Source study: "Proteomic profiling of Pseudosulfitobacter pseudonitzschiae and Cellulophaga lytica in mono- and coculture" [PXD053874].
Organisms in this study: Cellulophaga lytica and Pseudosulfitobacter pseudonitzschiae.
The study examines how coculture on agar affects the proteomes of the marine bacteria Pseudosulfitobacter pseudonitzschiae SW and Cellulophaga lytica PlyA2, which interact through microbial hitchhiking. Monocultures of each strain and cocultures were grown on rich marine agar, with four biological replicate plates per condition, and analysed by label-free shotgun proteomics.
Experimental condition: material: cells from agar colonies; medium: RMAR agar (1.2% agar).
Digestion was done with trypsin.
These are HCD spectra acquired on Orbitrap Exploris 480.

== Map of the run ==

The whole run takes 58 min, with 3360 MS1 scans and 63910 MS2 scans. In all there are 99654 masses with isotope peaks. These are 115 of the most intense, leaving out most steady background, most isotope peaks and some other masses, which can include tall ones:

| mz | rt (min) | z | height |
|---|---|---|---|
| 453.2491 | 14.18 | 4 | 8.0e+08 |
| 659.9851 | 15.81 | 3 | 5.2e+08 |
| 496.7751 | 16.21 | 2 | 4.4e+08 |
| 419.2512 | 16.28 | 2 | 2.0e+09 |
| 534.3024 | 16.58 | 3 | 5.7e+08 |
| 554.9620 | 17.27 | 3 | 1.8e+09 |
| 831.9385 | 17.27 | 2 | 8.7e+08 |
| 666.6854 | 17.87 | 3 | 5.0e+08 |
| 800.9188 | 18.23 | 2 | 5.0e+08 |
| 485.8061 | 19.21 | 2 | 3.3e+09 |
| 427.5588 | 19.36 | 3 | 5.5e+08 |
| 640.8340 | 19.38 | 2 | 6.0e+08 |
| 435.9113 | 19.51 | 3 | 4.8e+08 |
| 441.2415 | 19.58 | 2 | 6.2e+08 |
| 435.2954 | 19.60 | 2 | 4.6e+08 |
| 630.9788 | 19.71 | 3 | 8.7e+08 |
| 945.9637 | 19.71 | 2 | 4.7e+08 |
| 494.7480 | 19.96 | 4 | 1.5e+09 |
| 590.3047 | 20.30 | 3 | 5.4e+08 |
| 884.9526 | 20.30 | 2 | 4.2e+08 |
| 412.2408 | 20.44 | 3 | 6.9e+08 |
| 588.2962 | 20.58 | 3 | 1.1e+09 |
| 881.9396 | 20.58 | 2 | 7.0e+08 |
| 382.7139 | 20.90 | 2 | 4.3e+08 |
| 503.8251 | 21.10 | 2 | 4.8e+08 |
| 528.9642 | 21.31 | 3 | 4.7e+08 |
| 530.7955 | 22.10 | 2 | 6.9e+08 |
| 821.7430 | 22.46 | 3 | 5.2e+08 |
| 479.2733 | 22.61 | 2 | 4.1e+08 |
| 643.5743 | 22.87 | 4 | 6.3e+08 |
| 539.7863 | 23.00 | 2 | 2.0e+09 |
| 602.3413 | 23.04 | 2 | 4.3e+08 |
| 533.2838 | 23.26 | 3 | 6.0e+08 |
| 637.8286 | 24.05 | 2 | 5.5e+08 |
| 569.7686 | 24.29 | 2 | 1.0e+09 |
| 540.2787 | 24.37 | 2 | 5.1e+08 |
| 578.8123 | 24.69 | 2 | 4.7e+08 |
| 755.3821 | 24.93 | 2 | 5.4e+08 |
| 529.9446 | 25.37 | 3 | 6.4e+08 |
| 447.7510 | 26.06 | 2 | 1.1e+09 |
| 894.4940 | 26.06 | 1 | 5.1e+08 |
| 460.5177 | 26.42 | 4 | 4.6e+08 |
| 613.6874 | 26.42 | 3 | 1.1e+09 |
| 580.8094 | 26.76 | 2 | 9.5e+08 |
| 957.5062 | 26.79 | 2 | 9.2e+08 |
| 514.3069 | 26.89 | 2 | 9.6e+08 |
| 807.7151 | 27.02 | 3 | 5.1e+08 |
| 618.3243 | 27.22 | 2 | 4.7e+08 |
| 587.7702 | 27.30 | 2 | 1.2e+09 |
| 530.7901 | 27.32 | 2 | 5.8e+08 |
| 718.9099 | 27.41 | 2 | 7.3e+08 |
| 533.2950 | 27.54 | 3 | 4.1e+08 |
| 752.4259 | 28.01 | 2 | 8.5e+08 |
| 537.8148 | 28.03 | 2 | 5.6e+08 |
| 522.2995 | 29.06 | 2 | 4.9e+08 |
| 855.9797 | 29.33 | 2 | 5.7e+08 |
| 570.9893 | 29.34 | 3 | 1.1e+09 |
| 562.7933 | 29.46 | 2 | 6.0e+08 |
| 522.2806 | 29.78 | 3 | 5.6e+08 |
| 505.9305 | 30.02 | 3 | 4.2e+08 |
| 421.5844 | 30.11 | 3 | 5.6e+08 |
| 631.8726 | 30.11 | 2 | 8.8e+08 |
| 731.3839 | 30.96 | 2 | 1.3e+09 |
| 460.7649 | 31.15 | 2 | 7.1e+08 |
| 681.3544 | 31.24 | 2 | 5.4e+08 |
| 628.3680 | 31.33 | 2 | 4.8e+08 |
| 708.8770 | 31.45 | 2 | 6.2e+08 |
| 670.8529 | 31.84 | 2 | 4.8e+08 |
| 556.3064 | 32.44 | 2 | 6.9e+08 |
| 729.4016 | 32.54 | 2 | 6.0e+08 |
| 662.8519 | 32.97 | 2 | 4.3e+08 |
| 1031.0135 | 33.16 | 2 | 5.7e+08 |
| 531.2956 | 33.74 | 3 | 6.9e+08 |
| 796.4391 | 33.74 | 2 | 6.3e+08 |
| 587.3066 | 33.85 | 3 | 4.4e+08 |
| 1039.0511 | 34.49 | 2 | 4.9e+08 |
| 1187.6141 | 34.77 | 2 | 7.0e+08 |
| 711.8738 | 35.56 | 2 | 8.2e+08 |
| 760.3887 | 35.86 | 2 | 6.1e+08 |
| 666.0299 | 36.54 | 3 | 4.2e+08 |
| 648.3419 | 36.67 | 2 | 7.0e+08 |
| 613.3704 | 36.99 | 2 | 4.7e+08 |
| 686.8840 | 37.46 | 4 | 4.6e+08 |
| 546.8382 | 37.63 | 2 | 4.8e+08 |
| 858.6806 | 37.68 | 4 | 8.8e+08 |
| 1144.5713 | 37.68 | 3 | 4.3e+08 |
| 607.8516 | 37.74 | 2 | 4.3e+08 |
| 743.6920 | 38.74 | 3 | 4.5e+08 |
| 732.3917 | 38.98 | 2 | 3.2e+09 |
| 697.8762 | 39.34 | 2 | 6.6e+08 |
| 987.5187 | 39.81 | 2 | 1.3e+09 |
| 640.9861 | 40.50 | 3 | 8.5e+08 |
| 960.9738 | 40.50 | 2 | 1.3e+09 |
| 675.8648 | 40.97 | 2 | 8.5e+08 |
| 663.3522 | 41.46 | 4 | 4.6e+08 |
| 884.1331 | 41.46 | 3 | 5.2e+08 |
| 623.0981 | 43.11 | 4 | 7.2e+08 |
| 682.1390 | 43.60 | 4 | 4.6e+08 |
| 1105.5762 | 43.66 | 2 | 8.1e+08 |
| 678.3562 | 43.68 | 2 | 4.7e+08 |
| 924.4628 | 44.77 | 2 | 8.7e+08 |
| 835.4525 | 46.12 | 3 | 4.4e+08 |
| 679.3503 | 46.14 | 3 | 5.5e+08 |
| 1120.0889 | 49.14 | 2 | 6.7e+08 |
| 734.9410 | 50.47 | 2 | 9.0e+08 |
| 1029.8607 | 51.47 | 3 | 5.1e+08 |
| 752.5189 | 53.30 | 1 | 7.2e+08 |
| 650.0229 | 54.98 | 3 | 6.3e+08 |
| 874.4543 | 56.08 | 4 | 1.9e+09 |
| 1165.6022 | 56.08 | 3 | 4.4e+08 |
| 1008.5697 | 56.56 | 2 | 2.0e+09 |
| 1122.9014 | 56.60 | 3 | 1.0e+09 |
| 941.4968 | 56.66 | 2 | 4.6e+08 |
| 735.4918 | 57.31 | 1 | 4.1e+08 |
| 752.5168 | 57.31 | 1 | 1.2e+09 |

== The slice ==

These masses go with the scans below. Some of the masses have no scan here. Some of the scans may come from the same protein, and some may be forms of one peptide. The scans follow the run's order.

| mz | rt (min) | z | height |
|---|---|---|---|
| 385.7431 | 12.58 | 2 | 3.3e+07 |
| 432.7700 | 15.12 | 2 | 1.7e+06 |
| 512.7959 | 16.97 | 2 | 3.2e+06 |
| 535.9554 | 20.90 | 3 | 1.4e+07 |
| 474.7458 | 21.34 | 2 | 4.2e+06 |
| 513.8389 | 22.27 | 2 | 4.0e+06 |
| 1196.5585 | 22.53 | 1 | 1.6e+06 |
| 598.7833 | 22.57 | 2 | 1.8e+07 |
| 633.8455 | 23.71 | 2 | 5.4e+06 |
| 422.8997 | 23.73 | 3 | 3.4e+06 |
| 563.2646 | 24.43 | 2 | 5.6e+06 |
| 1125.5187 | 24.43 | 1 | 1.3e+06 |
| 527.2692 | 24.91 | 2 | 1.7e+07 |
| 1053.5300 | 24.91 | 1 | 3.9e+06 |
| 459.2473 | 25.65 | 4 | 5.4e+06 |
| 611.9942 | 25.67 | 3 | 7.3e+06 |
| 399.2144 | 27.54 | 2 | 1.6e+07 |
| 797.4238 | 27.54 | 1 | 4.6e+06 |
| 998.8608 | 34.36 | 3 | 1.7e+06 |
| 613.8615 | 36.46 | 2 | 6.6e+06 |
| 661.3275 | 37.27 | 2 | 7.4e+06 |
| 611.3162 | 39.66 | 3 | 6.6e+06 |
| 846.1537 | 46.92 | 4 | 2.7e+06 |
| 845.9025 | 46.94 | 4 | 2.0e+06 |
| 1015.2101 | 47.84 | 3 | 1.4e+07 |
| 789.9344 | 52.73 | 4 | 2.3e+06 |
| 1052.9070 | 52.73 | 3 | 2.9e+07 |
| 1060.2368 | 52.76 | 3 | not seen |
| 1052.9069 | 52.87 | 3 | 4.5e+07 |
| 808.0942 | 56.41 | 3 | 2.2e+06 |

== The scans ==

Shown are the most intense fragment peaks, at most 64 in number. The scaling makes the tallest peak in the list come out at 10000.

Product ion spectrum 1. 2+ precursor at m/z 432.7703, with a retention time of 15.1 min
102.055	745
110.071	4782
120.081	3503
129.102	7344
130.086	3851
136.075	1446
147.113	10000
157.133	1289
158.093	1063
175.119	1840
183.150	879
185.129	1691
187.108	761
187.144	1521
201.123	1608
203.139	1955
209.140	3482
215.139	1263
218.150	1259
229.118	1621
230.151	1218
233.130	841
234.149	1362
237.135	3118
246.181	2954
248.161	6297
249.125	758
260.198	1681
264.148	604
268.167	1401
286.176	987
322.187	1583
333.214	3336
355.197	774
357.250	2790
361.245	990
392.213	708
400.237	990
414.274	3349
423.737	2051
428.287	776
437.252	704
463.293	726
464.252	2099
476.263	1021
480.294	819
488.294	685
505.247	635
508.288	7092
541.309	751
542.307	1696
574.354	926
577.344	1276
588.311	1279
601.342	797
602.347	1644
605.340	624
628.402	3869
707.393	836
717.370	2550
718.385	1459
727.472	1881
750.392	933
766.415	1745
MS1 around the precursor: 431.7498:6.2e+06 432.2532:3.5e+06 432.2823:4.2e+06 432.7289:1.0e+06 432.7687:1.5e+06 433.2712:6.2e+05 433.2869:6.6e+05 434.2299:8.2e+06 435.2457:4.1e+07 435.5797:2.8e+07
Best hit: HVSLAPIK
Assignment confidence: 0.99
Next best: none
Assignments:
| m/z | ion |
|---|---|
| 110.07 | immonium H |
| 129.10 | y1-H2O |
| 130.09 | y1-NH3 |
| 147.11 | y1 |
| 209.14 | a2 |
| 237.14 | b2 |
| 260.20 | y2 |
| 357.25 | y3 |
| 428.29 | y4 |
| 437.25 | b4 |
| 480.29 | a5 |
| 508.29 | b5 |
| 577.34 | a6 |
| 605.34 | b6 |
| 628.40 | y6 |
| 727.47 | y7 |

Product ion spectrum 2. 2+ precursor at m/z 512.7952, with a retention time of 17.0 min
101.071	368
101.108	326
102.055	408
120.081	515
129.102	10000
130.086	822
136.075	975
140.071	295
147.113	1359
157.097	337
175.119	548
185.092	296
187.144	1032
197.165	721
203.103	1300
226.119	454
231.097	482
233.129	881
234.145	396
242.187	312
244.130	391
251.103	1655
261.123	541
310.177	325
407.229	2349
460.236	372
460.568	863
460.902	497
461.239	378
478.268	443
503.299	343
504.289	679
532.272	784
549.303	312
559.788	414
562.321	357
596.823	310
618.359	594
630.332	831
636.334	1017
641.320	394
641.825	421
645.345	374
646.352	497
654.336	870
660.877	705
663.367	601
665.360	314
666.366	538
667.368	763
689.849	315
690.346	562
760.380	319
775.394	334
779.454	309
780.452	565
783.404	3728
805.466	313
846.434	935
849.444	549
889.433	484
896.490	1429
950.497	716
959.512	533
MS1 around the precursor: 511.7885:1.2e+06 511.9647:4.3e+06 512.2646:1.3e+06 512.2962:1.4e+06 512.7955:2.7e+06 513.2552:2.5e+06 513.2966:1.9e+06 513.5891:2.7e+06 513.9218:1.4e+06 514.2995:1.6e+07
Best hit: KIFSAAPYK
Assignment confidence: 0.99
Next best: none
Assignments:
| m/z | ion |
|---|---|
| 101.11 | a1 |
| 120.08 | immonium F |
| 129.10 | y1-H2O |
| 130.09 | y1-NH3 |
| 136.08 | immonium Y |
| 147.11 | y1 |
| 242.19 | b2 |
| 310.18 | y2 |
| 407.23 | y3 |
| 461.24 | y4-NH3 |
| 478.27 | y4 |
| 532.27 | y5-NH3 |
| 549.30 | y5 |
| 618.36 | b6 |
| 636.33 | y6 |
| 783.40 | y7 |
| 896.49 | y8 |
Apparently also in the isolation window: TEDGGKTWTSAGLSK [z=3] - b2 231.10, y2 234.15, y6 562.32, y7 663.37, y8 849.44, y9 950.50

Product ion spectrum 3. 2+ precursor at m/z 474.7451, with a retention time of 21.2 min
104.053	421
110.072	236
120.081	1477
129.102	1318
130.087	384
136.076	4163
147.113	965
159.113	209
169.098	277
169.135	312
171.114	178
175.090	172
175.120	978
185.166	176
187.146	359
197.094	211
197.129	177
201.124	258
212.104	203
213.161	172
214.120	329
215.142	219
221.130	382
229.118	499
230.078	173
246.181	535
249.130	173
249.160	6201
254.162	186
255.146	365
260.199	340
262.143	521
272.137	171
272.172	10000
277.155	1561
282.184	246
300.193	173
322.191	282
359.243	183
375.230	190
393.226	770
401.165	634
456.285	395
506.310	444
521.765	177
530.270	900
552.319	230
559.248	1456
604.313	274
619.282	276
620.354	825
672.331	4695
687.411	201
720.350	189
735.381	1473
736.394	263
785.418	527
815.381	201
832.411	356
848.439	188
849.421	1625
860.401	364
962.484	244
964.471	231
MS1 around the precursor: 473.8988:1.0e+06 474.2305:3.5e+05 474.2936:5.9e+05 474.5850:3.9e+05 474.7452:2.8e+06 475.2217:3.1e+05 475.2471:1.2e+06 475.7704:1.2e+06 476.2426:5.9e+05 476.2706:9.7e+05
Best hit: YILGDDPR
Assignment confidence: 0.99
Next best: none
Assignments:
| m/z | ion |
|---|---|
| 136.08 | immonium Y |
| 171.11 | internal LG |
| 175.12 | y1 |
| 249.16 | a2 |
| 254.16 | y2-H2O |
| 255.15 | y2-NH3 |
| 272.17 | y2 |
| 277.16 | b2 |
| 401.17 | internal LGDD |
| 559.25 | y5 |
| 672.33 | y6 |
| 785.42 | y7 |

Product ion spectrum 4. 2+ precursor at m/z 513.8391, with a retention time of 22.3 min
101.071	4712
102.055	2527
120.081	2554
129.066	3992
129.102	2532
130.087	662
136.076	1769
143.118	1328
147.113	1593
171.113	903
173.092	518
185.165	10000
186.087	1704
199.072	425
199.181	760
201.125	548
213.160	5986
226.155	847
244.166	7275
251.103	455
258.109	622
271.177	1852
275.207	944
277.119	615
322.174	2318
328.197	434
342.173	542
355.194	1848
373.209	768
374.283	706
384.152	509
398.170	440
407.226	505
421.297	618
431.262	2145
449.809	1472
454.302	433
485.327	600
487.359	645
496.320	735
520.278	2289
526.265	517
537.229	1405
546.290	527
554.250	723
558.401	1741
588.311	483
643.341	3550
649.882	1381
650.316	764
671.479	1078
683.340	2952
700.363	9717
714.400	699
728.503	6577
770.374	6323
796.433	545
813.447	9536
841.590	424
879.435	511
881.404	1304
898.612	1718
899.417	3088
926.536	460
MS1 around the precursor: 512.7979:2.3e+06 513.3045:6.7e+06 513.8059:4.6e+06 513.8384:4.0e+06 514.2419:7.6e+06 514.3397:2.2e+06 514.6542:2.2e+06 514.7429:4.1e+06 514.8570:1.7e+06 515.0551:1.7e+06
Best hit: GAGLGLAIVKK
Assignment confidence: 0.99
Next best: none
Assignments:
| m/z | ion |
|---|---|
| 101.07 | a2 |
| 129.07 | b2 |
| 129.10 | y1-H2O |
| 130.09 | y1-NH3 |
| 147.11 | y1 |
| 186.09 | b3 |
| 275.21 | y2 |
| 421.30 | y8++ |
| 449.81 | y9++ |
| 485.33 | y10++ |
| 487.36 | y4 |
| 558.40 | y5 |
| 671.48 | y6 |
| 728.50 | y7 |
| 841.59 | y8 |
| 898.61 | y9 |
Apparently also in the isolation window: VIIGPDGNIK [z=2] - b2 213.16, y4 431.26, y5 546.29, y6 643.34, y7 700.36, y8 813.45, y9 926.54

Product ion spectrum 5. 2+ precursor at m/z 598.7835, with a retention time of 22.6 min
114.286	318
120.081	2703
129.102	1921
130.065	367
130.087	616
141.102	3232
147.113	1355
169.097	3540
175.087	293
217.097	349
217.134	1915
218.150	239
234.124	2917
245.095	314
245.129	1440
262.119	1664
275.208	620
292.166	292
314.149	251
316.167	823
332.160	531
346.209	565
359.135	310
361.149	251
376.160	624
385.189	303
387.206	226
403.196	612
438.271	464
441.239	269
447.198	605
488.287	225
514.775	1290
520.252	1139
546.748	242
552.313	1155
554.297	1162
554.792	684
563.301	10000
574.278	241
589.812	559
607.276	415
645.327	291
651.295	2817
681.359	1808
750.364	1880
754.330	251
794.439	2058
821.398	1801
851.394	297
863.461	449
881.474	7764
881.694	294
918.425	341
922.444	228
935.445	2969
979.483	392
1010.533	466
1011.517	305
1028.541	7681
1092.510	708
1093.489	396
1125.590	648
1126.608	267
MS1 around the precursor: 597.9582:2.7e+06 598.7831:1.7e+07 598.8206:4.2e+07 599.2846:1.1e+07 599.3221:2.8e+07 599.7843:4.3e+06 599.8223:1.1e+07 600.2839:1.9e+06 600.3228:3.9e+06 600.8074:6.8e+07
Best hit: NFNAVMC[+71.0371]GAAK
Assignment confidence: 0.90
Next best: none
Assignments:
| m/z | ion |
|---|---|
| 120.08 | immonium F |
| 129.10 | y1-H2O |
| 130.09 | y1-NH3 |
| 147.11 | y1 |
| 218.15 | y2 |
| 234.12 | a2 |
| 245.10 | b2-NH3 |
| 262.12 | b2 |
| 346.21 | y4 |
| 359.14 | b3-NH3 |
| 376.16 | b3 |
| 447.20 | b4 |
| 520.25 | y5 |
| 651.30 | y6 |
| 750.36 | y7 |
| 821.40 | y8 |
| 918.43 | y9-NH3 |
| 935.45 | y9 |
Apparently also in the isolation window: APFSLENYKK [z=2] - b2 169.10, y2 275.21, b3 316.17, b4 403.20, y3 438.27, y4 552.31, b6 645.33, y5 681.36, y6 794.44, y7 881.47, y8 1028.54, y9 1125.59

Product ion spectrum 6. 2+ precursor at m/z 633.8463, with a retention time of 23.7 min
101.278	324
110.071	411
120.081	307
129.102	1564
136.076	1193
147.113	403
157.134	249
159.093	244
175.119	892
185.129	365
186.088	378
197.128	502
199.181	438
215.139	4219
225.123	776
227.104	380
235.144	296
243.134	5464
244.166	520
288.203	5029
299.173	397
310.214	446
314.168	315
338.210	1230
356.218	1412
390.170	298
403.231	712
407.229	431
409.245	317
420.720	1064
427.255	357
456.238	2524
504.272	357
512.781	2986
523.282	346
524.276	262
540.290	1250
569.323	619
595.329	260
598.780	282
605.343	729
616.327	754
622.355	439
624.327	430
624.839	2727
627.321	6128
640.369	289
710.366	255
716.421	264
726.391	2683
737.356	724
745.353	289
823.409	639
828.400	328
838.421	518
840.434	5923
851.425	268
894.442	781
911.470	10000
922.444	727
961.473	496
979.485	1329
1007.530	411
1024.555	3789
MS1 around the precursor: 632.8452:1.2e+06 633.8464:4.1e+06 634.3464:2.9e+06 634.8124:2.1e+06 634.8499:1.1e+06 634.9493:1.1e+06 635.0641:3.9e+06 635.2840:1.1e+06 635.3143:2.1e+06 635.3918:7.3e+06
Best hit: ELIANVSHDLR
Assignment confidence: 0.99
Next best: none
Assignments:
| m/z | ion |
|---|---|
| 110.07 | immonium H |
| 157.13 | internal IA-CO |
| 175.12 | y1 |
| 185.13 | internal IA |
| 186.09 | internal AN |
| 215.14 | a2 |
| 225.12 | b2-H2O |
| 243.13 | b2 |
| 288.20 | y2 |
| 299.17 | internal IAN |
| 314.17 | y5++ |
| 338.21 | b3-H2O |
| 356.22 | b3 |
| 403.23 | y3 |
| 409.25 | b4-H2O |
| 420.72 | y7++ |
| 427.26 | b4 |
| 456.24 | y8++ |
| 504.27 | y9-NH3++ |
| 512.78 | y9++ |
| 524.28 | b5-NH3 |
| 540.29 | y4 |
| 569.32 | y10++ |
| 622.36 | b6-H2O |
| 624.84 | prec-H2O++ |
| 627.32 | y5 |
| 640.37 | b6 |
| 726.39 | y6 |
| 823.41 | y7-NH3 |
| 840.43 | y7 |
| 894.44 | y8-NH3 |
| 911.47 | y8 |
| 961.47 | b9-H2O |
| 979.49 | b9 |
| 1007.53 | y9-NH3 |
| 1024.56 | y9 |

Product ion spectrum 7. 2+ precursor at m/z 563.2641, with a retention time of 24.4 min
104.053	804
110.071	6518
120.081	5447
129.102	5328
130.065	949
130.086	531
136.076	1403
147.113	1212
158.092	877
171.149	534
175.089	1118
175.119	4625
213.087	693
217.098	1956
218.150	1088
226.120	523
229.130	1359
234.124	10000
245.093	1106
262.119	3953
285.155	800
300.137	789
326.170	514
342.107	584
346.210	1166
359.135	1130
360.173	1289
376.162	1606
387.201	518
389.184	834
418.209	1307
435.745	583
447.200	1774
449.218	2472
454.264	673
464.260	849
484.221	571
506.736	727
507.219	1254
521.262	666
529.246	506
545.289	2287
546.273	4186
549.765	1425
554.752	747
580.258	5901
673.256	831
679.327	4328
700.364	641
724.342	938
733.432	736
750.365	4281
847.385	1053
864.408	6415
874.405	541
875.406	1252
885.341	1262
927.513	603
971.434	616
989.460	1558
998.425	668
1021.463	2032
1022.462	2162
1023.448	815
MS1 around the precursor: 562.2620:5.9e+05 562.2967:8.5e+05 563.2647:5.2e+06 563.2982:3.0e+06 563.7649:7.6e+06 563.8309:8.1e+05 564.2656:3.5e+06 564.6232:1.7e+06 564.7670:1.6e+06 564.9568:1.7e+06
Relative to scan 5, this peptide measures about 71.04 Da lighter. The peaks in common include that scan's b2, b3, b4, y1, y2 and y4. Moved by the same mass: scan 5's y5 to 449.22, y6 to 580.26, y7 to 679.33, y8 to 750.37, y9 to 864.41.
Best hit: NFNAVMCGAAK
Assignment confidence: 0.90
Next best: none
Assignments:
| m/z | ion |
|---|---|
| 104.05 | immonium M |
| 120.08 | immonium F |
| 129.10 | y1-H2O |
| 130.09 | y1-NH3 |
| 147.11 | y1 |
| 218.15 | y2 |
| 234.12 | a2 |
| 245.09 | b2-NH3 |
| 262.12 | b2 |
| 285.16 | internal NAV |
| 346.21 | y4 |
| 359.14 | b3-NH3 |
| 376.16 | b3 |
| 447.20 | b4 |
| 449.22 | y5 |
| 529.25 | b5-NH3 |
| 546.27 | b5 |
| 554.75 | prec-NH3++ |
| 580.26 | y6 |
| 679.33 | y7 |
| 750.37 | y8 |
| 847.39 | y9-NH3 |
| 864.41 | y9 |

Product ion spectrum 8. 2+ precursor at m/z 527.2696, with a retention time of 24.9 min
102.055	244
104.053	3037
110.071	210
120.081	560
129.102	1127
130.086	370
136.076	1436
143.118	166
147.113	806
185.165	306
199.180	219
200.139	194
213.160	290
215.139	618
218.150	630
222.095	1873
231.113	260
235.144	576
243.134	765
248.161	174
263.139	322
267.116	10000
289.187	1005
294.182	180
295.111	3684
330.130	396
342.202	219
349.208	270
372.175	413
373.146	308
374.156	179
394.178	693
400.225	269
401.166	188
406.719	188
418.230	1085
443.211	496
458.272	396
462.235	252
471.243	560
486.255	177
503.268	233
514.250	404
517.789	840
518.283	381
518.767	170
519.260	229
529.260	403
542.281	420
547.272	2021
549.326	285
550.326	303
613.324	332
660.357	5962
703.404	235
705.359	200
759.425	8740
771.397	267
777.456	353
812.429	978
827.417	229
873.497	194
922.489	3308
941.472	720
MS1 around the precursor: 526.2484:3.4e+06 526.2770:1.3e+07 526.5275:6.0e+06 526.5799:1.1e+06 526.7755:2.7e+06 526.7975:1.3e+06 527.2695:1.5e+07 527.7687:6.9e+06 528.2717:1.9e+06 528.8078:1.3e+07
Best hit: MYVLEEAAK
Assignment confidence: 0.99
Next best: none
Assignments:
| m/z | ion |
|---|---|
| 102.06 | immonium E |
| 104.05 | immonium M |
| 129.10 | y1-H2O |
| 130.09 | y1-NH3 |
| 136.08 | immonium Y |
| 147.11 | y1 |
| 185.17 | internal VL-CO |
| 200.14 | y2-H2O |
| 213.16 | internal VL |
| 215.14 | internal LE-CO |
| 218.15 | y2 |
| 235.14 | internal YV-CO |
| 243.13 | internal LE |
| 263.14 | internal YV |
| 267.12 | a2 |
| 289.19 | y3 |
| 295.11 | b2 |
| 330.13 | internal EEA |
| 342.20 | internal VLE |
| 372.18 | internal LEE |
| 394.18 | b3 |
| 401.17 | internal EEAA |
| 418.23 | y4 |
| 443.21 | internal LEEA |
| 471.24 | internal VLEE |
| 529.26 | y5-H2O |
| 547.27 | y5 |
| 660.36 | y6 |
| 759.43 | y7 |
| 922.49 | y8 |

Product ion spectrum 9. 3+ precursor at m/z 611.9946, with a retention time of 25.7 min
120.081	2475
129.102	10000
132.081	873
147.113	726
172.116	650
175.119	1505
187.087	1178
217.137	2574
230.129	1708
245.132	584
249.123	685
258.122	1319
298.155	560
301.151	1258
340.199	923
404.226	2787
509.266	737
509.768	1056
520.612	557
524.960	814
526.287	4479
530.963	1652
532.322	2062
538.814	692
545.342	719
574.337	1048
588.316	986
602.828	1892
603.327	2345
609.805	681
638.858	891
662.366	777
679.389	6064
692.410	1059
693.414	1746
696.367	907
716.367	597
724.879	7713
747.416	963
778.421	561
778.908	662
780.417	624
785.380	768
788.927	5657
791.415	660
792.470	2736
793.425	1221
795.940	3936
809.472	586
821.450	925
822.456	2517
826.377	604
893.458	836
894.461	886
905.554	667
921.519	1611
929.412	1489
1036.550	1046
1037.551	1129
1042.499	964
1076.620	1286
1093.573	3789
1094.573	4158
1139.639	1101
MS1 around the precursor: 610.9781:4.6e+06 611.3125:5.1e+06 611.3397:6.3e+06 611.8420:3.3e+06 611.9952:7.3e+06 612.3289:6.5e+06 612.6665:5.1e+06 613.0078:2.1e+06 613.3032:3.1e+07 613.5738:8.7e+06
Best hit: AWKGDEAGNLIFKGTAR
Assignment confidence: 0.99
Next best: none
Assignments:
| m/z | ion |
|---|---|
| 120.08 | immonium F |
| 175.12 | y1 |
| 230.13 | a2 |
| 258.12 | b2 |
| 340.20 | y6++ |
| 404.23 | y4 |
| 526.29 | y15+++ |
| 532.32 | y5 |
| 538.81 | y10++ |
| 574.34 | y11++ |
| 588.32 | y16+++ |
| 638.86 | y12++ |
| 662.37 | y6-NH3 |
| 679.39 | y6 |
| 696.37 | y13++ |
| 716.37 | y14-NH3++ |
| 724.88 | y14++ |
| 780.42 | y15-NH3++ |
| 788.93 | y15++ |
| 792.47 | y7 |
| 905.55 | y8 |
| 929.41 | b9 |
| 1042.50 | b10 |
| 1076.62 | y10 |
Apparently also in the isolation window: KGDVEFSVLAR [z=2] - b3 301.15, y5 545.34, y6 692.41, y7 821.45

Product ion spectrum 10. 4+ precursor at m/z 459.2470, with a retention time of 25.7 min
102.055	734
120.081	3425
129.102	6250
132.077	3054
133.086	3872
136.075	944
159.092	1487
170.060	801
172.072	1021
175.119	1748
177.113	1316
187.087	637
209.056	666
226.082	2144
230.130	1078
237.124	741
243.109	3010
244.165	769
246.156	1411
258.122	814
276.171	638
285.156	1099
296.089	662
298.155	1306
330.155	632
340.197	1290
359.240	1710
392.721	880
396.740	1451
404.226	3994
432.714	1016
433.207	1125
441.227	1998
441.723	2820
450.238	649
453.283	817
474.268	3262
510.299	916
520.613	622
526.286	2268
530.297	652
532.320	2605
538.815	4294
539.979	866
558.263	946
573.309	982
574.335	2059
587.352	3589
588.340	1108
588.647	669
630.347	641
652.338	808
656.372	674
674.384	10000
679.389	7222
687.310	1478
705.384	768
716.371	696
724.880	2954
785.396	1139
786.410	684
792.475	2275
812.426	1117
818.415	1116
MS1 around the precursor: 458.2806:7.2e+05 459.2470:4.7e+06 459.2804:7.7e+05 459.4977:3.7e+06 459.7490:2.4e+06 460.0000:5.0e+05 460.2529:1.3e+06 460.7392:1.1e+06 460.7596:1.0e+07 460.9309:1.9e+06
Same neutral mass as scan 9, at another charge and at about the same time. Recurring here: that scan's y5, y6, y6++, y7, y10++, y11++, y14++ and y15+++.
Best hit: AWKGDEAGNLIFKGTAR
Assignment confidence: 0.99
Next best: none
Assignments:
| m/z | ion |
|---|---|
| 102.06 | immonium E |
| 120.08 | immonium F |
| 159.09 | immonium W |
| 172.07 | internal GN |
| 175.12 | y1 |
| 230.13 | a2 |
| 243.11 | internal AGN |
| 246.16 | y2 |
| 258.12 | b2 |
| 276.17 | internal FK |
| 285.16 | internal GNL |
| 340.20 | y6++ |
| 396.74 | y7++ |
| 404.23 | y4 |
| 453.28 | y8++ |
| 510.30 | y9++ |
| 526.29 | y15+++ |
| 530.30 | y10-NH3++ |
| 532.32 | y5 |
| 538.82 | y10++ |
| 558.26 | b5 |
| 574.34 | y11++ |
| 630.35 | y12-NH3++ |
| 679.39 | y6 |
| 687.31 | b6 |
| 716.37 | y14-NH3++ |
| 724.88 | y14++ |
| 792.48 | y7 |

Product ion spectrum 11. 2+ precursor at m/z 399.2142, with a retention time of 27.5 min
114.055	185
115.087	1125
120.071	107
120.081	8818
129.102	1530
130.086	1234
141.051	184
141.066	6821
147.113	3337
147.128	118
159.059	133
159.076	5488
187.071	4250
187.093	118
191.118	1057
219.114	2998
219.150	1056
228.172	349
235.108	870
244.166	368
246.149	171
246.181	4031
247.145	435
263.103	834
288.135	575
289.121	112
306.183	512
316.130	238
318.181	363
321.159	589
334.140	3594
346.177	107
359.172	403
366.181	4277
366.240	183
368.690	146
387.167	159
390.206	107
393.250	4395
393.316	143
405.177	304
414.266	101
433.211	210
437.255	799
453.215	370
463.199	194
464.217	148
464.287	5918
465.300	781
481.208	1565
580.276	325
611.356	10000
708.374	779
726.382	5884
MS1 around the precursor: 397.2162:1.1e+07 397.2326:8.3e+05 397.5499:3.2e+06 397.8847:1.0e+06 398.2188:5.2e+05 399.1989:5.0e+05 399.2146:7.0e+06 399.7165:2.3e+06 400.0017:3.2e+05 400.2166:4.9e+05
Best hit: ADFAFVK
Assignment confidence: 0.99
Next best: none
Assignments:
| m/z | ion |
|---|---|
| 120.08 | immonium F |
| 129.10 | y1-H2O |
| 130.09 | y1-NH3 |
| 147.11 | y1 |
| 159.08 | a2 |
| 187.07 | b2 |
| 191.12 | internal FA-CO |
| 219.11 | internal FA |
| 219.15 | internal FV-CO |
| 228.17 | y2-H2O |
| 235.11 | internal DF-CO |
| 246.18 | y2 |
| 247.15 | internal FV |
| 263.10 | internal DF |
| 306.18 | y5++ |
| 316.13 | b3-H2O |
| 318.18 | internal AFV |
| 334.14 | b3 |
| 366.18 | internal FAF |
| 387.17 | b4-H2O |
| 390.21 | prec-H2O++ |
| 393.25 | y3 |
| 405.18 | b4 |
| 464.29 | y4 |
| 481.21 | internal DFAF |
| 611.36 | y5 |
| 708.37 | y6-H2O |
| 726.38 | y6 |

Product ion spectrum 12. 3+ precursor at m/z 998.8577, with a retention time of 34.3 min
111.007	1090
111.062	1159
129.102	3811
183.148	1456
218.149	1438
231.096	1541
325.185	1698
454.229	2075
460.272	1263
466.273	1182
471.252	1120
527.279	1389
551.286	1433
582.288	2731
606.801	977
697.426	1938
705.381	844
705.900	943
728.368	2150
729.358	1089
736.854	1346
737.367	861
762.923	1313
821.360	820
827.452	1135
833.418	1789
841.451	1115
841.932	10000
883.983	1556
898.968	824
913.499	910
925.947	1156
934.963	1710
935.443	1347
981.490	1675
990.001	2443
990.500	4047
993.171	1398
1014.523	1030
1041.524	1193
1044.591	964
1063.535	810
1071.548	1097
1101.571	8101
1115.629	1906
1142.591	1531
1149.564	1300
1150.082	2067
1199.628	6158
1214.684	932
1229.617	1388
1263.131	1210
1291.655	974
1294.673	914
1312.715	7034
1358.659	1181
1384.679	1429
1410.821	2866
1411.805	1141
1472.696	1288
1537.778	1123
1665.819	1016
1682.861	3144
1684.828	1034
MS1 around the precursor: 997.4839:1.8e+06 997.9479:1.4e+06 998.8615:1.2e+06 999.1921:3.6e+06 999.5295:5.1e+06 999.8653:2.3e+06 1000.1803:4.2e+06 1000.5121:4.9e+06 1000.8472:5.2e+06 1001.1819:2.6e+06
Best hit: KVEINITDTGAGIPINEQPYIFDRYK
Assignment confidence: 0.99
Next best: none
Assignments:
| m/z | ion |
|---|---|
| 129.10 | y1-H2O |
| 325.19 | internal PIN |
| 454.23 | internal PINE |
| 466.27 | y3 |
| 527.28 | b10-H2O++ |
| 551.29 | y8++ |
| 582.29 | internal PINEQ |
| 606.80 | y9-NH3++ |
| 697.43 | b6 |
| 705.38 | b14++ |
| 728.37 | y5 |
| 736.85 | y11++ |
| 833.42 | y13-NH3++ |
| 841.45 | y6 |
| 841.93 | y13++ |
| 913.50 | b8 |
| 993.17 | prec-NH3+++ |
| 1014.52 | b9 |
| 1041.52 | y18++ |
| 1071.55 | b10 |
| 1101.57 | y8 |
| 1142.59 | b11 |
| 1149.56 | y20++ |
| 1199.63 | b12 |
| 1229.62 | y9 |
| 1263.13 | y22++ |
| 1294.67 | b13-H2O |
| 1312.72 | b13 |
| 1358.66 | y10 |
| 1472.70 | y11 |
| 1665.82 | y13-NH3 |
| 1682.86 | y13 |

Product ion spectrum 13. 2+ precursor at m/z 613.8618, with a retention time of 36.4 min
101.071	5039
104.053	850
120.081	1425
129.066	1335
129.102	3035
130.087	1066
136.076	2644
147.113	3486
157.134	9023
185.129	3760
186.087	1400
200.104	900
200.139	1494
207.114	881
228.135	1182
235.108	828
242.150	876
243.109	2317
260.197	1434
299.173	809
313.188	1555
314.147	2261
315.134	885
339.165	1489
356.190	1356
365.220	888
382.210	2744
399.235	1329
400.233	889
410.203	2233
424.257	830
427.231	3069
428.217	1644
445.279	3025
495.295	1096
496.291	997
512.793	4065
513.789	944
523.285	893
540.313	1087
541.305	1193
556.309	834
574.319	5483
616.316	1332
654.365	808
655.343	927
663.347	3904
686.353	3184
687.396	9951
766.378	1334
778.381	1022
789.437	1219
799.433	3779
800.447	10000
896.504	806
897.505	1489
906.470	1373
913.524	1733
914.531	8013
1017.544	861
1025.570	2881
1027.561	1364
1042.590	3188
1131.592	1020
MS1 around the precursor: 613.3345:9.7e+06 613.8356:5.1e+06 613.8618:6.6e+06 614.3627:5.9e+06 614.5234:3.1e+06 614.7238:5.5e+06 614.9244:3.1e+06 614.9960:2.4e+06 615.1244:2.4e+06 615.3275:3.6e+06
Best hit: ALQNLLENAIK
Assignment confidence: 0.99
Next best: none
Assignments:
| m/z | ion |
|---|---|
| 101.07 | immonium Q |
| 129.10 | y1-H2O |
| 130.09 | y1-NH3 |
| 147.11 | y1 |
| 157.13 | a2 |
| 185.13 | b2 |
| 186.09 | internal NA |
| 200.14 | internal NL-CO |
| 228.14 | internal NL |
| 242.15 | internal LQ |
| 243.11 | internal QN |
| 260.20 | y2 |
| 299.17 | internal NAI |
| 313.19 | b3 |
| 356.19 | internal LQN |
| 399.24 | a4 |
| 410.20 | b4-NH3 |
| 427.23 | b4 |
| 428.22 | internal LENA |
| 445.28 | y4 |
| 512.79 | y9-H2O++ |
| 523.29 | b5-NH3 |
| 540.31 | b5 |
| 556.31 | y5-H2O |
| 574.32 | y5 |
| 687.40 | y6 |
| 897.51 | y8-NH3 |
| 914.53 | y8 |
| 1025.57 | y9-NH3 |
| 1042.59 | y9 |
Apparently also in the isolation window: AGANIIASYFAK [z=2] - b2 129.07, b3 200.10, b4 314.15, y3 365.22, y6 686.35, y7 799.43

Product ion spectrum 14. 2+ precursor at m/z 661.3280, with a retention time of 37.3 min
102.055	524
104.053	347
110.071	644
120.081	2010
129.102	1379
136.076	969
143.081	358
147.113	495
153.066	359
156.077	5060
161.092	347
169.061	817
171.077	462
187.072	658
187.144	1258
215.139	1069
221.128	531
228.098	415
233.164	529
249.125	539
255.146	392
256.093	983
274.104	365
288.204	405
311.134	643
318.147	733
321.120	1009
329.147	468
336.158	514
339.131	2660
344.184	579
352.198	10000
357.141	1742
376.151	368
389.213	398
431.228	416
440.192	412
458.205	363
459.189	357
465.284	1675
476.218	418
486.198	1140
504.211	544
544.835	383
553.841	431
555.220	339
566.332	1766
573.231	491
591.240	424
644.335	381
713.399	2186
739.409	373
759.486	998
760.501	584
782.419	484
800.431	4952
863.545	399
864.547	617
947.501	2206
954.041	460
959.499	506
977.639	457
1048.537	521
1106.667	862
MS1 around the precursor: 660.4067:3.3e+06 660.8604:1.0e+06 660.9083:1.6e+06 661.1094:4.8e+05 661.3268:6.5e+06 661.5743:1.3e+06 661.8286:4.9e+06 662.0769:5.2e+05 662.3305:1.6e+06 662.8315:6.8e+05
Best hit: EGSTFSFTLPVH
Assignment confidence: 0.99
Next best: none
Assignments:
| m/z | ion |
|---|---|
| 102.06 | a1 |
| 110.07 | immonium H |
| 120.08 | immonium F |
| 156.08 | y1 |
| 169.06 | b2-H2O |
| 187.07 | b2 |
| 187.14 | internal TL-CO |
| 215.14 | internal TL |
| 221.13 | internal TF-CO |
| 249.13 | internal TF |
| 255.15 | y2 |
| 256.09 | b3-H2O |
| 274.10 | b3 |
| 318.15 | internal STF-H2O |
| 336.16 | internal STF |
| 352.20 | y3 |
| 357.14 | b4-H2O |
| 465.28 | y4 |
| 504.21 | b5-H2O |
| 566.33 | y5 |
| 591.24 | b6-H2O |
| 713.40 | y6 |
| 782.42 | y7-H2O |
| 800.43 | y7 |
| 947.50 | y8 |

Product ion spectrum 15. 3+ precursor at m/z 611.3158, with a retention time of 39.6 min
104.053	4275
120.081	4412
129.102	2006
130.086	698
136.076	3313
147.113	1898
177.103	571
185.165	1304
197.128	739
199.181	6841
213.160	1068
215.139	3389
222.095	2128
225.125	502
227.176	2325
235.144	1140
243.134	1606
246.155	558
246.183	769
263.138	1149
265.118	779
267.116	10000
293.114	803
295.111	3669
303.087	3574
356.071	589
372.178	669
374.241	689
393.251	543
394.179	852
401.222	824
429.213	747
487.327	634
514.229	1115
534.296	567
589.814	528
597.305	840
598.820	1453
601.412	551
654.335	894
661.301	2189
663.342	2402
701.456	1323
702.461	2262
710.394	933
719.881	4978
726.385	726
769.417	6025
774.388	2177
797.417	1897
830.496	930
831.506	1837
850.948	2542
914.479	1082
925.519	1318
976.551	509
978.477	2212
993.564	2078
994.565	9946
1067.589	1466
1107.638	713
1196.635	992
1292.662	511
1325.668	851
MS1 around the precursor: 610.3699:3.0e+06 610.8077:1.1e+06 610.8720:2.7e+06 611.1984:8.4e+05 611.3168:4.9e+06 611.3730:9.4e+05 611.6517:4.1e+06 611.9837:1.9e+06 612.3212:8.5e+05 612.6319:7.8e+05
Against scan 8, the neutral mass is about 778.40 Da heavier. Shared peaks include that scan's b2, b3 and y1. Shifted by that mass: scan 8's y3 to 1067.59 (y10 here), y4 to 1196.64 (y11 here), y5 to 1325.67 (y12 here).
Best hit: MYVLEEAAKADFAFVK
Assignment confidence: 0.99
Next best: none
Assignments:
| m/z | ion |
|---|---|
| 104.05 | immonium M |
| 120.08 | immonium F |
| 129.10 | y1-H2O |
| 130.09 | y1-NH3 |
| 136.08 | immonium Y |
| 147.11 | y1 |
| 185.17 | internal VL-CO |
| 197.13 | y3++ |
| 213.16 | internal VL |
| 215.14 | internal LE-CO |
| 225.13 | internal LE-H2O |
| 235.14 | internal YV-CO |
| 243.13 | internal LE |
| 246.18 | y2 |
| 263.14 | internal YV |
| 267.12 | a2 |
| 295.11 | b2 |
| 372.18 | internal LEE |
| 393.25 | y3 |
| 394.18 | b3 |
| 534.30 | y10++ |
| 589.81 | y11-H2O++ |
| 598.82 | y11++ |
| 654.34 | y12-H2O++ |
| 663.34 | y12++ |
| 719.88 | y13++ |
| 726.39 | y6 |
| 769.42 | y14++ |
| 797.42 | y7 |
| 850.95 | y15++ |
| 925.52 | y8 |
| 1067.59 | y10 |
| 1196.64 | y11 |
| 1325.67 | y12 |
Apparently also in the isolation window: LIYETLLNIK [z=2] - b2 227.18, y3 374.24, y4 487.33, y6 701.46, y7 830.50, y8 993.56

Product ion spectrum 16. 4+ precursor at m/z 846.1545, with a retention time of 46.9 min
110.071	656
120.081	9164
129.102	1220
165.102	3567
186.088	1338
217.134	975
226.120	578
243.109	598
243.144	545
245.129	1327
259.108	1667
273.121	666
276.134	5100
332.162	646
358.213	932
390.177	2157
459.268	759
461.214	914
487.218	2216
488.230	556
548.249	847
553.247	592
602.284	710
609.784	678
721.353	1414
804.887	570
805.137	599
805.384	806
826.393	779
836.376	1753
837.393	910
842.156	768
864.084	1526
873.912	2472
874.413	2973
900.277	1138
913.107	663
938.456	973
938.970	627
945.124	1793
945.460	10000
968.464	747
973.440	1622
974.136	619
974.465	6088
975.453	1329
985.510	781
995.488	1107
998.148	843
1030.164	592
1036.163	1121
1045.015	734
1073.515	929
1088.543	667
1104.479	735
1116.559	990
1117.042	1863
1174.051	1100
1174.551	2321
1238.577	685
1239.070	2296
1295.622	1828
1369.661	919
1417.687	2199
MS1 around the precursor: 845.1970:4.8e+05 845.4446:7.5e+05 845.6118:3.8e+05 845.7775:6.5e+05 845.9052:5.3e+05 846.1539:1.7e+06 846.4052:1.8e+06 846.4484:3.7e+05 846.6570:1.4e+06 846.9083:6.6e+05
Best hit: FQNASPFLEDGSVN(deam)KPLFGDLMHDMMAVNR
Assignment confidence: 0.45
Next best: another sequence or form, probability 0.55
Assignments:
| m/z | ion |
|---|---|
| 110.07 | immonium H |
| 120.08 | immonium F |
| 186.09 | internal NA |
| 217.13 | internal PF-CO |
| 243.11 | internal QN |
| 245.13 | internal PF |
| 259.11 | b2-NH3 |
| 273.12 | internal NAS |
| 276.13 | b2 |
| 332.16 | internal SPF |
| 358.21 | internal PFL |
| 390.18 | b3 |
| 459.27 | y4 |
| 461.21 | b4 |
| 487.22 | y8++ |
| 548.25 | b5 |
| 602.28 | internal PFLED |
| 721.35 | y6 |
| 826.39 | y22+++ |
| 836.38 | y7 |
| 864.08 | y23+++ |
| 873.91 | y15++ |
| 874.41 | y15++ isotope |
| 913.11 | y24+++ |
| 945.46 | y25+++ |
| 973.44 | y8 |
| 974.47 | y26+++ |
| 995.49 | y17++ |
| 998.15 | y27+++ |
| 1036.16 | y28+++ |
| 1045.02 | y18++ |
| 1088.54 | y19++ |
| 1104.48 | y9 |
| 1117.04 | y20++ |
| 1174.55 | y21++ |
| 1239.07 | y22++ |
| 1295.62 | y23++ |
| 1417.69 | y25++ |

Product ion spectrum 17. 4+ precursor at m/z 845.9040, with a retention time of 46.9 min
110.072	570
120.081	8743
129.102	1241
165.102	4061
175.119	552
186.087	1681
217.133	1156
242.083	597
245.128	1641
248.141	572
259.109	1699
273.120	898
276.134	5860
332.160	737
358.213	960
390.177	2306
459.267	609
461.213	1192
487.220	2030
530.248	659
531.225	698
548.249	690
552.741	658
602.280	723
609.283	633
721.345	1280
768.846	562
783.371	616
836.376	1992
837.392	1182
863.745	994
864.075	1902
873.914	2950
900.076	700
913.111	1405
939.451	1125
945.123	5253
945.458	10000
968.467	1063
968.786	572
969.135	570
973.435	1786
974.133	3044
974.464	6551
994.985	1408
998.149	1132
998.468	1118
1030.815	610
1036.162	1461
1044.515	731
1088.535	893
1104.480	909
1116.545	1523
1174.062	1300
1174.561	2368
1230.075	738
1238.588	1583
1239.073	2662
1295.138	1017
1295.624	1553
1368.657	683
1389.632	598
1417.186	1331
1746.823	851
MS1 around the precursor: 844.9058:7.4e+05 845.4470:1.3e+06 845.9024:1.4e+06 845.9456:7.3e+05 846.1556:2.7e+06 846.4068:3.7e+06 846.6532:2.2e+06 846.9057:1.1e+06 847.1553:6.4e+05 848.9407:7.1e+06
Best hit: FQNASPFLEDGSVNKPLFGDLMHDMMAVNR
Assignment confidence: 0.99
Next best: none
Assignments:
| m/z | ion |
|---|---|
| 110.07 | immonium H |
| 120.08 | immonium F |
| 175.12 | y1 |
| 186.09 | internal NA |
| 217.13 | internal PF-CO |
| 245.13 | internal PF |
| 248.14 | a2 |
| 259.11 | b2-NH3 |
| 273.12 | internal NAS |
| 276.13 | b2 |
| 332.16 | internal SPF |
| 358.21 | internal PFL |
| 390.18 | b3 |
| 459.27 | y4 |
| 461.21 | b4 |
| 487.22 | y8++ |
| 531.23 | b5-NH3 |
| 548.25 | b5 |
| 552.74 | y9++ |
| 602.28 | internal PFLED |
| 609.28 | y10++ |
| 721.35 | y6 |
| 768.85 | y13++ |
| 836.38 | y7 |
| 863.75 | y23+++ |
| 864.08 | y23+++ isotope |
| 873.91 | y15++ |
| 945.12 | y25+++ |
| 945.46 | y25+++ isotope |
| 973.44 | y8 |
| 974.13 | y26+++ |
| 974.46 | y26+++ isotope |
| 994.99 | y17++ |
| 998.47 | b27+++ |
| 1044.52 | y18++ |
| 1104.48 | y9 |
| 1116.55 | y20++ |
| 1174.06 | y21++ |
| 1174.56 | y21++ isotope |
| 1230.08 | y22-NH3++ |
| 1238.59 | y22++ |
| 1295.14 | y23++ |
| 1368.66 | y24++ |
| 1389.63 | y12 |
| 1417.19 | y25++ |
| 1746.82 | y15 |

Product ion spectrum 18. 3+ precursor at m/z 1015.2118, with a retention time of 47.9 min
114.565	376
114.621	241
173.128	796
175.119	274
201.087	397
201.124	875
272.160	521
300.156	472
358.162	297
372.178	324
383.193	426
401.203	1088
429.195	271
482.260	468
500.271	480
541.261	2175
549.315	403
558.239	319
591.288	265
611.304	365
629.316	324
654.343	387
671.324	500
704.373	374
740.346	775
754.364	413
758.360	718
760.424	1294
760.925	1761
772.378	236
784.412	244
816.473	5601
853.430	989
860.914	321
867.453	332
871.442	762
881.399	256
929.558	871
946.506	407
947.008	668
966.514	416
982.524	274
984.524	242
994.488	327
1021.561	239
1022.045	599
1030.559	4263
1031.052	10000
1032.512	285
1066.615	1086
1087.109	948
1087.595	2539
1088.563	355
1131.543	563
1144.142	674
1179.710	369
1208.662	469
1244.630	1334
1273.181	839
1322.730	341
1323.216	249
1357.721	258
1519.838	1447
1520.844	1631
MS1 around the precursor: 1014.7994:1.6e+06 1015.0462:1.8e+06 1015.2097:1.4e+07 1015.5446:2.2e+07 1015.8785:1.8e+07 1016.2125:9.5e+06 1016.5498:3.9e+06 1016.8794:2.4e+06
Best hit: TVAEVEELLPAGSLDPNEIHIPGIFVQR
Assignment confidence: 0.99
Next best: none
Assignments:
| m/z | ion |
|---|---|
| 173.13 | a2 |
| 175.12 | y1 |
| 201.09 | internal AE |
| 201.12 | b2 |
| 272.16 | b3 |
| 300.16 | internal VAE |
| 358.16 | internal EVE |
| 372.18 | internal EEL |
| 383.19 | b4-H2O |
| 401.20 | b4 |
| 482.26 | b5-H2O |
| 500.27 | b5 |
| 541.26 | internal PAGSLD |
| 549.32 | y4 |
| 591.29 | internal PNEIH |
| 611.30 | b6-H2O |
| 629.32 | b6 |
| 704.37 | internal PNEIHI |
| 740.35 | b7-H2O |
| 758.36 | b7 |
| 760.42 | y13++ |
| 760.93 | y13++ isotope |
| 816.47 | y7 |
| 853.43 | b8-H2O |
| 871.44 | b8 |
| 929.56 | y8 |
| 946.51 | y17++ |
| 947.01 | y17++ isotope |
| 966.51 | b9-H2O |
| 984.52 | b9 |
| 1022.05 | y19-NH3++ |
| 1030.56 | y19++ |
| 1031.05 | y19++ isotope |
| 1066.62 | y9 |
| 1179.71 | y10 |
| 1519.84 | y13 |
| 1520.84 | y13 isotope |

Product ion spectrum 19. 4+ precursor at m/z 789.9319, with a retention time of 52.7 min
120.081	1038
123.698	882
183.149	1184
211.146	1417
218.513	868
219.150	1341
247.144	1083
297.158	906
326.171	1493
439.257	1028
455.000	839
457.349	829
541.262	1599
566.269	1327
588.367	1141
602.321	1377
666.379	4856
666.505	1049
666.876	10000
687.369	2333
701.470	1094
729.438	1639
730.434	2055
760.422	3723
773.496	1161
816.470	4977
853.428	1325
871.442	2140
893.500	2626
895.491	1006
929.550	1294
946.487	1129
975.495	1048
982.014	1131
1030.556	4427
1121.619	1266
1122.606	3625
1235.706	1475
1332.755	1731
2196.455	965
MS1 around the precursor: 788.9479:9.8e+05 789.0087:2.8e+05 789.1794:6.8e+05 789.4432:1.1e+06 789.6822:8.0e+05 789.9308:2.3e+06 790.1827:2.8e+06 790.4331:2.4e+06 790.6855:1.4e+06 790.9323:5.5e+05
Against scan 18, this peptide measures about 113.08 Da heavier. The peaks in common include that scan's y7, y8, y13++, y17++ and y19++. Shifted by that mass: scan 18's b7 to 871.44 (b8 here).
Best hit: ITVAEVEELLPAGSLDPNEIHIPGIFVQR
Assignment confidence: 0.90
Next best: none
Assignments:
| m/z | ion |
|---|---|
| 120.08 | immonium F |
| 326.17 | internal LDP |
| 541.26 | internal PAGSLD |
| 687.37 | y19+++ |
| 760.42 | y13++ |
| 816.47 | y7 |
| 853.43 | b8-H2O |
| 871.44 | b8 |
| 929.55 | y8 |
| 946.49 | y17++ |
| 982.01 | y18++ |
| 1030.56 | y19++ |

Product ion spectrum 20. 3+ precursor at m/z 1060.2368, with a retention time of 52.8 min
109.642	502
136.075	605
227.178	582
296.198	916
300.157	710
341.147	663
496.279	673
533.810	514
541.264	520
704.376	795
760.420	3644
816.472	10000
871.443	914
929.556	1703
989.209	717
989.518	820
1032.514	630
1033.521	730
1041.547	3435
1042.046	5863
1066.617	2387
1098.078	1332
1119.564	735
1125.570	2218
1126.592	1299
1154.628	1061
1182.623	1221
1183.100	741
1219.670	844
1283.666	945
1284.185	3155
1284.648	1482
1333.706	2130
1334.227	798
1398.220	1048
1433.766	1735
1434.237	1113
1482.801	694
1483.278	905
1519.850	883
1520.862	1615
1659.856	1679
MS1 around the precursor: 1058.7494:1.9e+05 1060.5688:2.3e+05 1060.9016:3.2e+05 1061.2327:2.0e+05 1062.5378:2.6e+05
Best hit: ITVAEVEELLPAGSLDPNEIHIPGIFVQR with a sodium ion in place of a proton (+21.982 Da) (unlocalised)
Assignment confidence: 0.40
Next best: another sequence or form, probability 0.60
Assignments:
| m/z | ion |
|---|---|
| 227.18 | internal LL |
| 296.20 | b3-H2O |
| 300.16 | internal VAE |
| 341.15 | internal PNE |
| 496.28 | b5-H2O |
| 533.81 | y9++ |
| 704.38 | internal PNEIHI |
| 760.42 | y13++ |
| 816.47 | y7 |
| 871.44 | b8 |
| 929.56 | y8 |
| 1041.55 | y19++ |
| 1042.05 | y19++ isotope |
| 1066.62 | y9 |
| 1098.08 | y20++ |
| 1125.57 | b21++ |
| 1154.63 | y21++ |
| 1283.67 | y23++ |
| 1482.80 | y27++ |
| 1519.85 | y13 |
| 1520.86 | y13 isotope |
| 1659.86 | b16 |

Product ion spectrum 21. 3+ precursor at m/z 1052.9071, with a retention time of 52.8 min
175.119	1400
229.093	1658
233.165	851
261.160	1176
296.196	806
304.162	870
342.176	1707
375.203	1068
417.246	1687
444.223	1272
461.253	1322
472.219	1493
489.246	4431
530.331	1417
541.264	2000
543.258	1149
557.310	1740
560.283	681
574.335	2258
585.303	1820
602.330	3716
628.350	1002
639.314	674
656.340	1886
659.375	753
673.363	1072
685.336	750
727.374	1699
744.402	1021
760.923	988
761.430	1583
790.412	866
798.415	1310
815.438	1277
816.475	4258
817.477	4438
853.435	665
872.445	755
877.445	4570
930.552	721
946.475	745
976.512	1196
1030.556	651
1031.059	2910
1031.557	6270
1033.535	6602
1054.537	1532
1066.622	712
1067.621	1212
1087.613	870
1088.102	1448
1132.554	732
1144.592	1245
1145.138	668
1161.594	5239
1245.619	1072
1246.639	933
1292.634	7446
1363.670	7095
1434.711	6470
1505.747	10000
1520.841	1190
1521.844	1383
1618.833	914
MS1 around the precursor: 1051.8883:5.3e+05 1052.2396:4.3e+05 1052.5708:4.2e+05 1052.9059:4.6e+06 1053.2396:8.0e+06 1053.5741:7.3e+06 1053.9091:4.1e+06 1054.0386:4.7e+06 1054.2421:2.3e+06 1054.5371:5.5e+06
Compared with scan 18, the neutral mass is about 113.09 Da heavier. The peaks in common include that scan's y1, y7, y9 and y19++.
Best hit: ITVAEVEELLPAGSLDPNEIHIPGIFVQR
Assignment confidence: 0.60
Next best: another sequence or form, probability 0.40
Assignments:
| m/z | ion |
|---|---|
| 175.12 | y1 |
| 296.20 | b3-H2O |
| 816.48 | y7 |
| 817.48 | y7 isotope |
| 853.44 | b8-H2O |
| 1030.56 | y19++ |
| 1066.62 | y9 |

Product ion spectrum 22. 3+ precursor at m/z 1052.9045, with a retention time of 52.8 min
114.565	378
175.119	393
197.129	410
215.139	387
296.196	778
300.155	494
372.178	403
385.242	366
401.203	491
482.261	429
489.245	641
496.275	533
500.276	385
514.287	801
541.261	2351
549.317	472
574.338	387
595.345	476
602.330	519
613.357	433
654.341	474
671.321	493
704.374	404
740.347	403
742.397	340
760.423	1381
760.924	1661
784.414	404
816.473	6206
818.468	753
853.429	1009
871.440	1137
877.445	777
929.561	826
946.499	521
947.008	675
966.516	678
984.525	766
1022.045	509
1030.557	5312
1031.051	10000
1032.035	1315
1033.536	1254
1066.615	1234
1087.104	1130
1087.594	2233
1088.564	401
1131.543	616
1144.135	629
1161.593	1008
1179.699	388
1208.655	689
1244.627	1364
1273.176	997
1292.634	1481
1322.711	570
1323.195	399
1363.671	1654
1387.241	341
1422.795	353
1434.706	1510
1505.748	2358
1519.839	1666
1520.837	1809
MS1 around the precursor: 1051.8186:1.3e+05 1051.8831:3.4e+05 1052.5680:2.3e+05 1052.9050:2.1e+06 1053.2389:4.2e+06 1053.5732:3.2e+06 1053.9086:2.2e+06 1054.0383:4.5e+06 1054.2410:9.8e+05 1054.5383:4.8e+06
The same neutral mass as scan 19, in a different charge state and at about the same time. Recurring here: scan 19's b8, y7, y8, y13++, y17++ and y19++.
Best hit: ITVAEVEELLPAGSLDPNEIHIPGIFVQR
Assignment confidence: 0.99
Next best: none
Assignments:
| m/z | ion |
|---|---|
| 175.12 | y1 |
| 197.13 | b2-H2O |
| 215.14 | b2 |
| 296.20 | b3-H2O |
| 300.16 | internal VAE |
| 372.18 | internal EEL |
| 385.24 | b4 |
| 401.20 | internal TVAE |
| 496.28 | b5-H2O |
| 514.29 | b5 |
| 541.26 | internal PAGSLD |
| 549.32 | y4 |
| 595.35 | b6-H2O |
| 613.36 | b6 |
| 704.37 | internal PNEIHI |
| 742.40 | b7 |
| 760.42 | y13++ |
| 760.92 | y13++ isotope |
| 816.47 | y7 |
| 853.43 | b8-H2O |
| 871.44 | b8 |
| 929.56 | y8 |
| 946.50 | y17++ |
| 947.01 | y17++ isotope |
| 966.52 | b9-H2O |
| 984.53 | b9 |
| 1022.05 | y19-NH3++ |
| 1030.56 | y19++ |
| 1031.05 | y19++ isotope |
| 1066.62 | y9 |
| 1179.70 | y10 |
| 1322.71 | b13 |
| 1422.80 | y12 |
| 1519.84 | y13 |
| 1520.84 | y13 isotope |

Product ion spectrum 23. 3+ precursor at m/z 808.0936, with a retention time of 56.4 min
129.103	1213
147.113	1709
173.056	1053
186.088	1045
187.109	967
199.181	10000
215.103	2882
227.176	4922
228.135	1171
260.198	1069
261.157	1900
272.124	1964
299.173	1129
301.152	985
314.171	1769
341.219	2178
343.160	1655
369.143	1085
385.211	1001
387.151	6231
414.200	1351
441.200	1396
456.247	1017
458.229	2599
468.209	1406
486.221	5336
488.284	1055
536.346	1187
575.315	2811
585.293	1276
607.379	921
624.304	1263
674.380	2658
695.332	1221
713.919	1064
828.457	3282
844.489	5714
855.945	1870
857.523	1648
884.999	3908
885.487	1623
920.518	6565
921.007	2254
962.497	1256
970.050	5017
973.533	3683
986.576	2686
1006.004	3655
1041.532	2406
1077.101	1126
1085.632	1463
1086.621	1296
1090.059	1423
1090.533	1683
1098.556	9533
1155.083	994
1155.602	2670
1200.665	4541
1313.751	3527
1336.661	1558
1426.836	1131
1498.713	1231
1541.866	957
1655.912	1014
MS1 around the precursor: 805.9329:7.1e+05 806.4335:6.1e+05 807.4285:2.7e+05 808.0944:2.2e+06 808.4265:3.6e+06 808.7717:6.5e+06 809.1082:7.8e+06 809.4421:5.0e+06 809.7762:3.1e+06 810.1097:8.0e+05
Best hit: unassigned

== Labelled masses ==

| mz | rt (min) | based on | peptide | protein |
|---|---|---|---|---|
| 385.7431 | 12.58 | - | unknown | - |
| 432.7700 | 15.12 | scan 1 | HVSLAPIK | histidine kinase (F0RCA4) |
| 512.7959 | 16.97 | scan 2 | KIFSAAPYK | histidine kinase (F0RCA4) |
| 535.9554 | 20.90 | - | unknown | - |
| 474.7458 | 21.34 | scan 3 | YILGDDPR | histidine kinase (F0RCA4) |
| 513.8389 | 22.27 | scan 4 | GAGLGLAIVKK | histidine kinase (F0RCA4) |
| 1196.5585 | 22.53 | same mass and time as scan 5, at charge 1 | NFNAVMC[+71.0371]GAAK | 3-oxoacid CoA-transferase, A subunit (F0RHX5) |
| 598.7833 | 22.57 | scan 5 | NFNAVMC[+71.0371]GAAK | 3-oxoacid CoA-transferase, A subunit (F0RHX5) |
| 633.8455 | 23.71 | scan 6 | ELIANVSHDLR | histidine kinase (F0RCA4) |
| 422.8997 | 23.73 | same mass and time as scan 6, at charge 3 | ELIANVSHDLR | histidine kinase (F0RCA4) |
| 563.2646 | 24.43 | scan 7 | NFNAVMCGAAK | 3-oxoacid CoA-transferase, A subunit (F0RHX5) |
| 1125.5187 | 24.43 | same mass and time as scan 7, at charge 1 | NFNAVMCGAAK | 3-oxoacid CoA-transferase, A subunit (F0RHX5) |
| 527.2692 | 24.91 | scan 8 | MYVLEEAAK | 3-oxoacid CoA-transferase, A subunit (F0RHX5) |
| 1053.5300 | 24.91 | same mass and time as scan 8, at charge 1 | MYVLEEAAK | 3-oxoacid CoA-transferase, A subunit (F0RHX5) |
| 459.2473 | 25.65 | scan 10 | AWKGDEAGNLIFKGTAR | 3-oxoacid CoA-transferase, A subunit (F0RHX5) |
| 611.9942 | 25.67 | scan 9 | AWKGDEAGNLIFKGTAR | 3-oxoacid CoA-transferase, A subunit (F0RHX5) |
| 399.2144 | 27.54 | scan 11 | ADFAFVK | 3-oxoacid CoA-transferase, A subunit (F0RHX5) |
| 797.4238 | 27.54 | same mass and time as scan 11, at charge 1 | ADFAFVK | 3-oxoacid CoA-transferase, A subunit (F0RHX5) |
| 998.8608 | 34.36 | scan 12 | KVEINITDTGAGIPINEQPYIFDRYK | histidine kinase (F0RCA4) |
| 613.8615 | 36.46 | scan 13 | ALQNLLENAIK | histidine kinase (F0RCA4) |
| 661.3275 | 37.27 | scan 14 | EGSTFSFTLPVH | histidine kinase (F0RCA4) |
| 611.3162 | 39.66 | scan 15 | MYVLEEAAKADFAFVK | 3-oxoacid CoA-transferase, A subunit (F0RHX5) |
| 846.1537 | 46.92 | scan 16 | FQNASPFLEDGSVN(deam)KPLFGDLMHDMMAVNR (only a guess) | histidine kinase (F0RCA4), if the peptide is right |
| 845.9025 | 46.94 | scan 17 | FQNASPFLEDGSVNKPLFGDLMHDMMAVNR | histidine kinase (F0RCA4) |
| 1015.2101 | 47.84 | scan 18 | TVAEVEELLPAGSLDPNEIHIPGIFVQR | 3-oxoacid CoA-transferase, A subunit (F0RHX5) |
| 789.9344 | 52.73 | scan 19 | ITVAEVEELLPAGSLDPNEIHIPGIFVQR | 3-oxoacid CoA-transferase, A subunit (F0RHX5) |
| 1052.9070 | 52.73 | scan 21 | ITVAEVEELLPAGSLDPNEIHIPGIFVQR (uncertain) | 3-oxoacid CoA-transferase, A subunit (F0RHX5), if the peptide is right |
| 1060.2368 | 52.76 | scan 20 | ITVAEVEELLPAGSLDPNEIHIPGIFVQR with a sodium ion in place of a proton (+21.982 Da); the site is not settled (only a guess) | 3-oxoacid CoA-transferase, A subunit (F0RHX5), if the peptide is right |
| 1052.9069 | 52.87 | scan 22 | ITVAEVEELLPAGSLDPNEIHIPGIFVQR | 3-oxoacid CoA-transferase, A subunit (F0RHX5) |
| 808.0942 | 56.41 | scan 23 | unknown | - |

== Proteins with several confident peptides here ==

- Scans 1, 2, 3, 4, 6, 12, 13, 14 and 17: 9 peptides of histidine kinase (Celly_2951, F0RCA4). These scans cover residues 63-92, 121-128, 138-145, 151-159, 275-285, 394-404, 422-447, 457-467 and 484-495 of its 495 residues. Scan 16 may belong here too.
- Scans 5, 7, 8, 9, 10, 11, 15, 18, 19 and 22: 7 peptides of 3-oxoacid CoA-transferase, A subunit (Celly_1412, F0RHX5). These scans cover residues 141-213 of its 233 residues. Scans 20 and 21 may belong here too.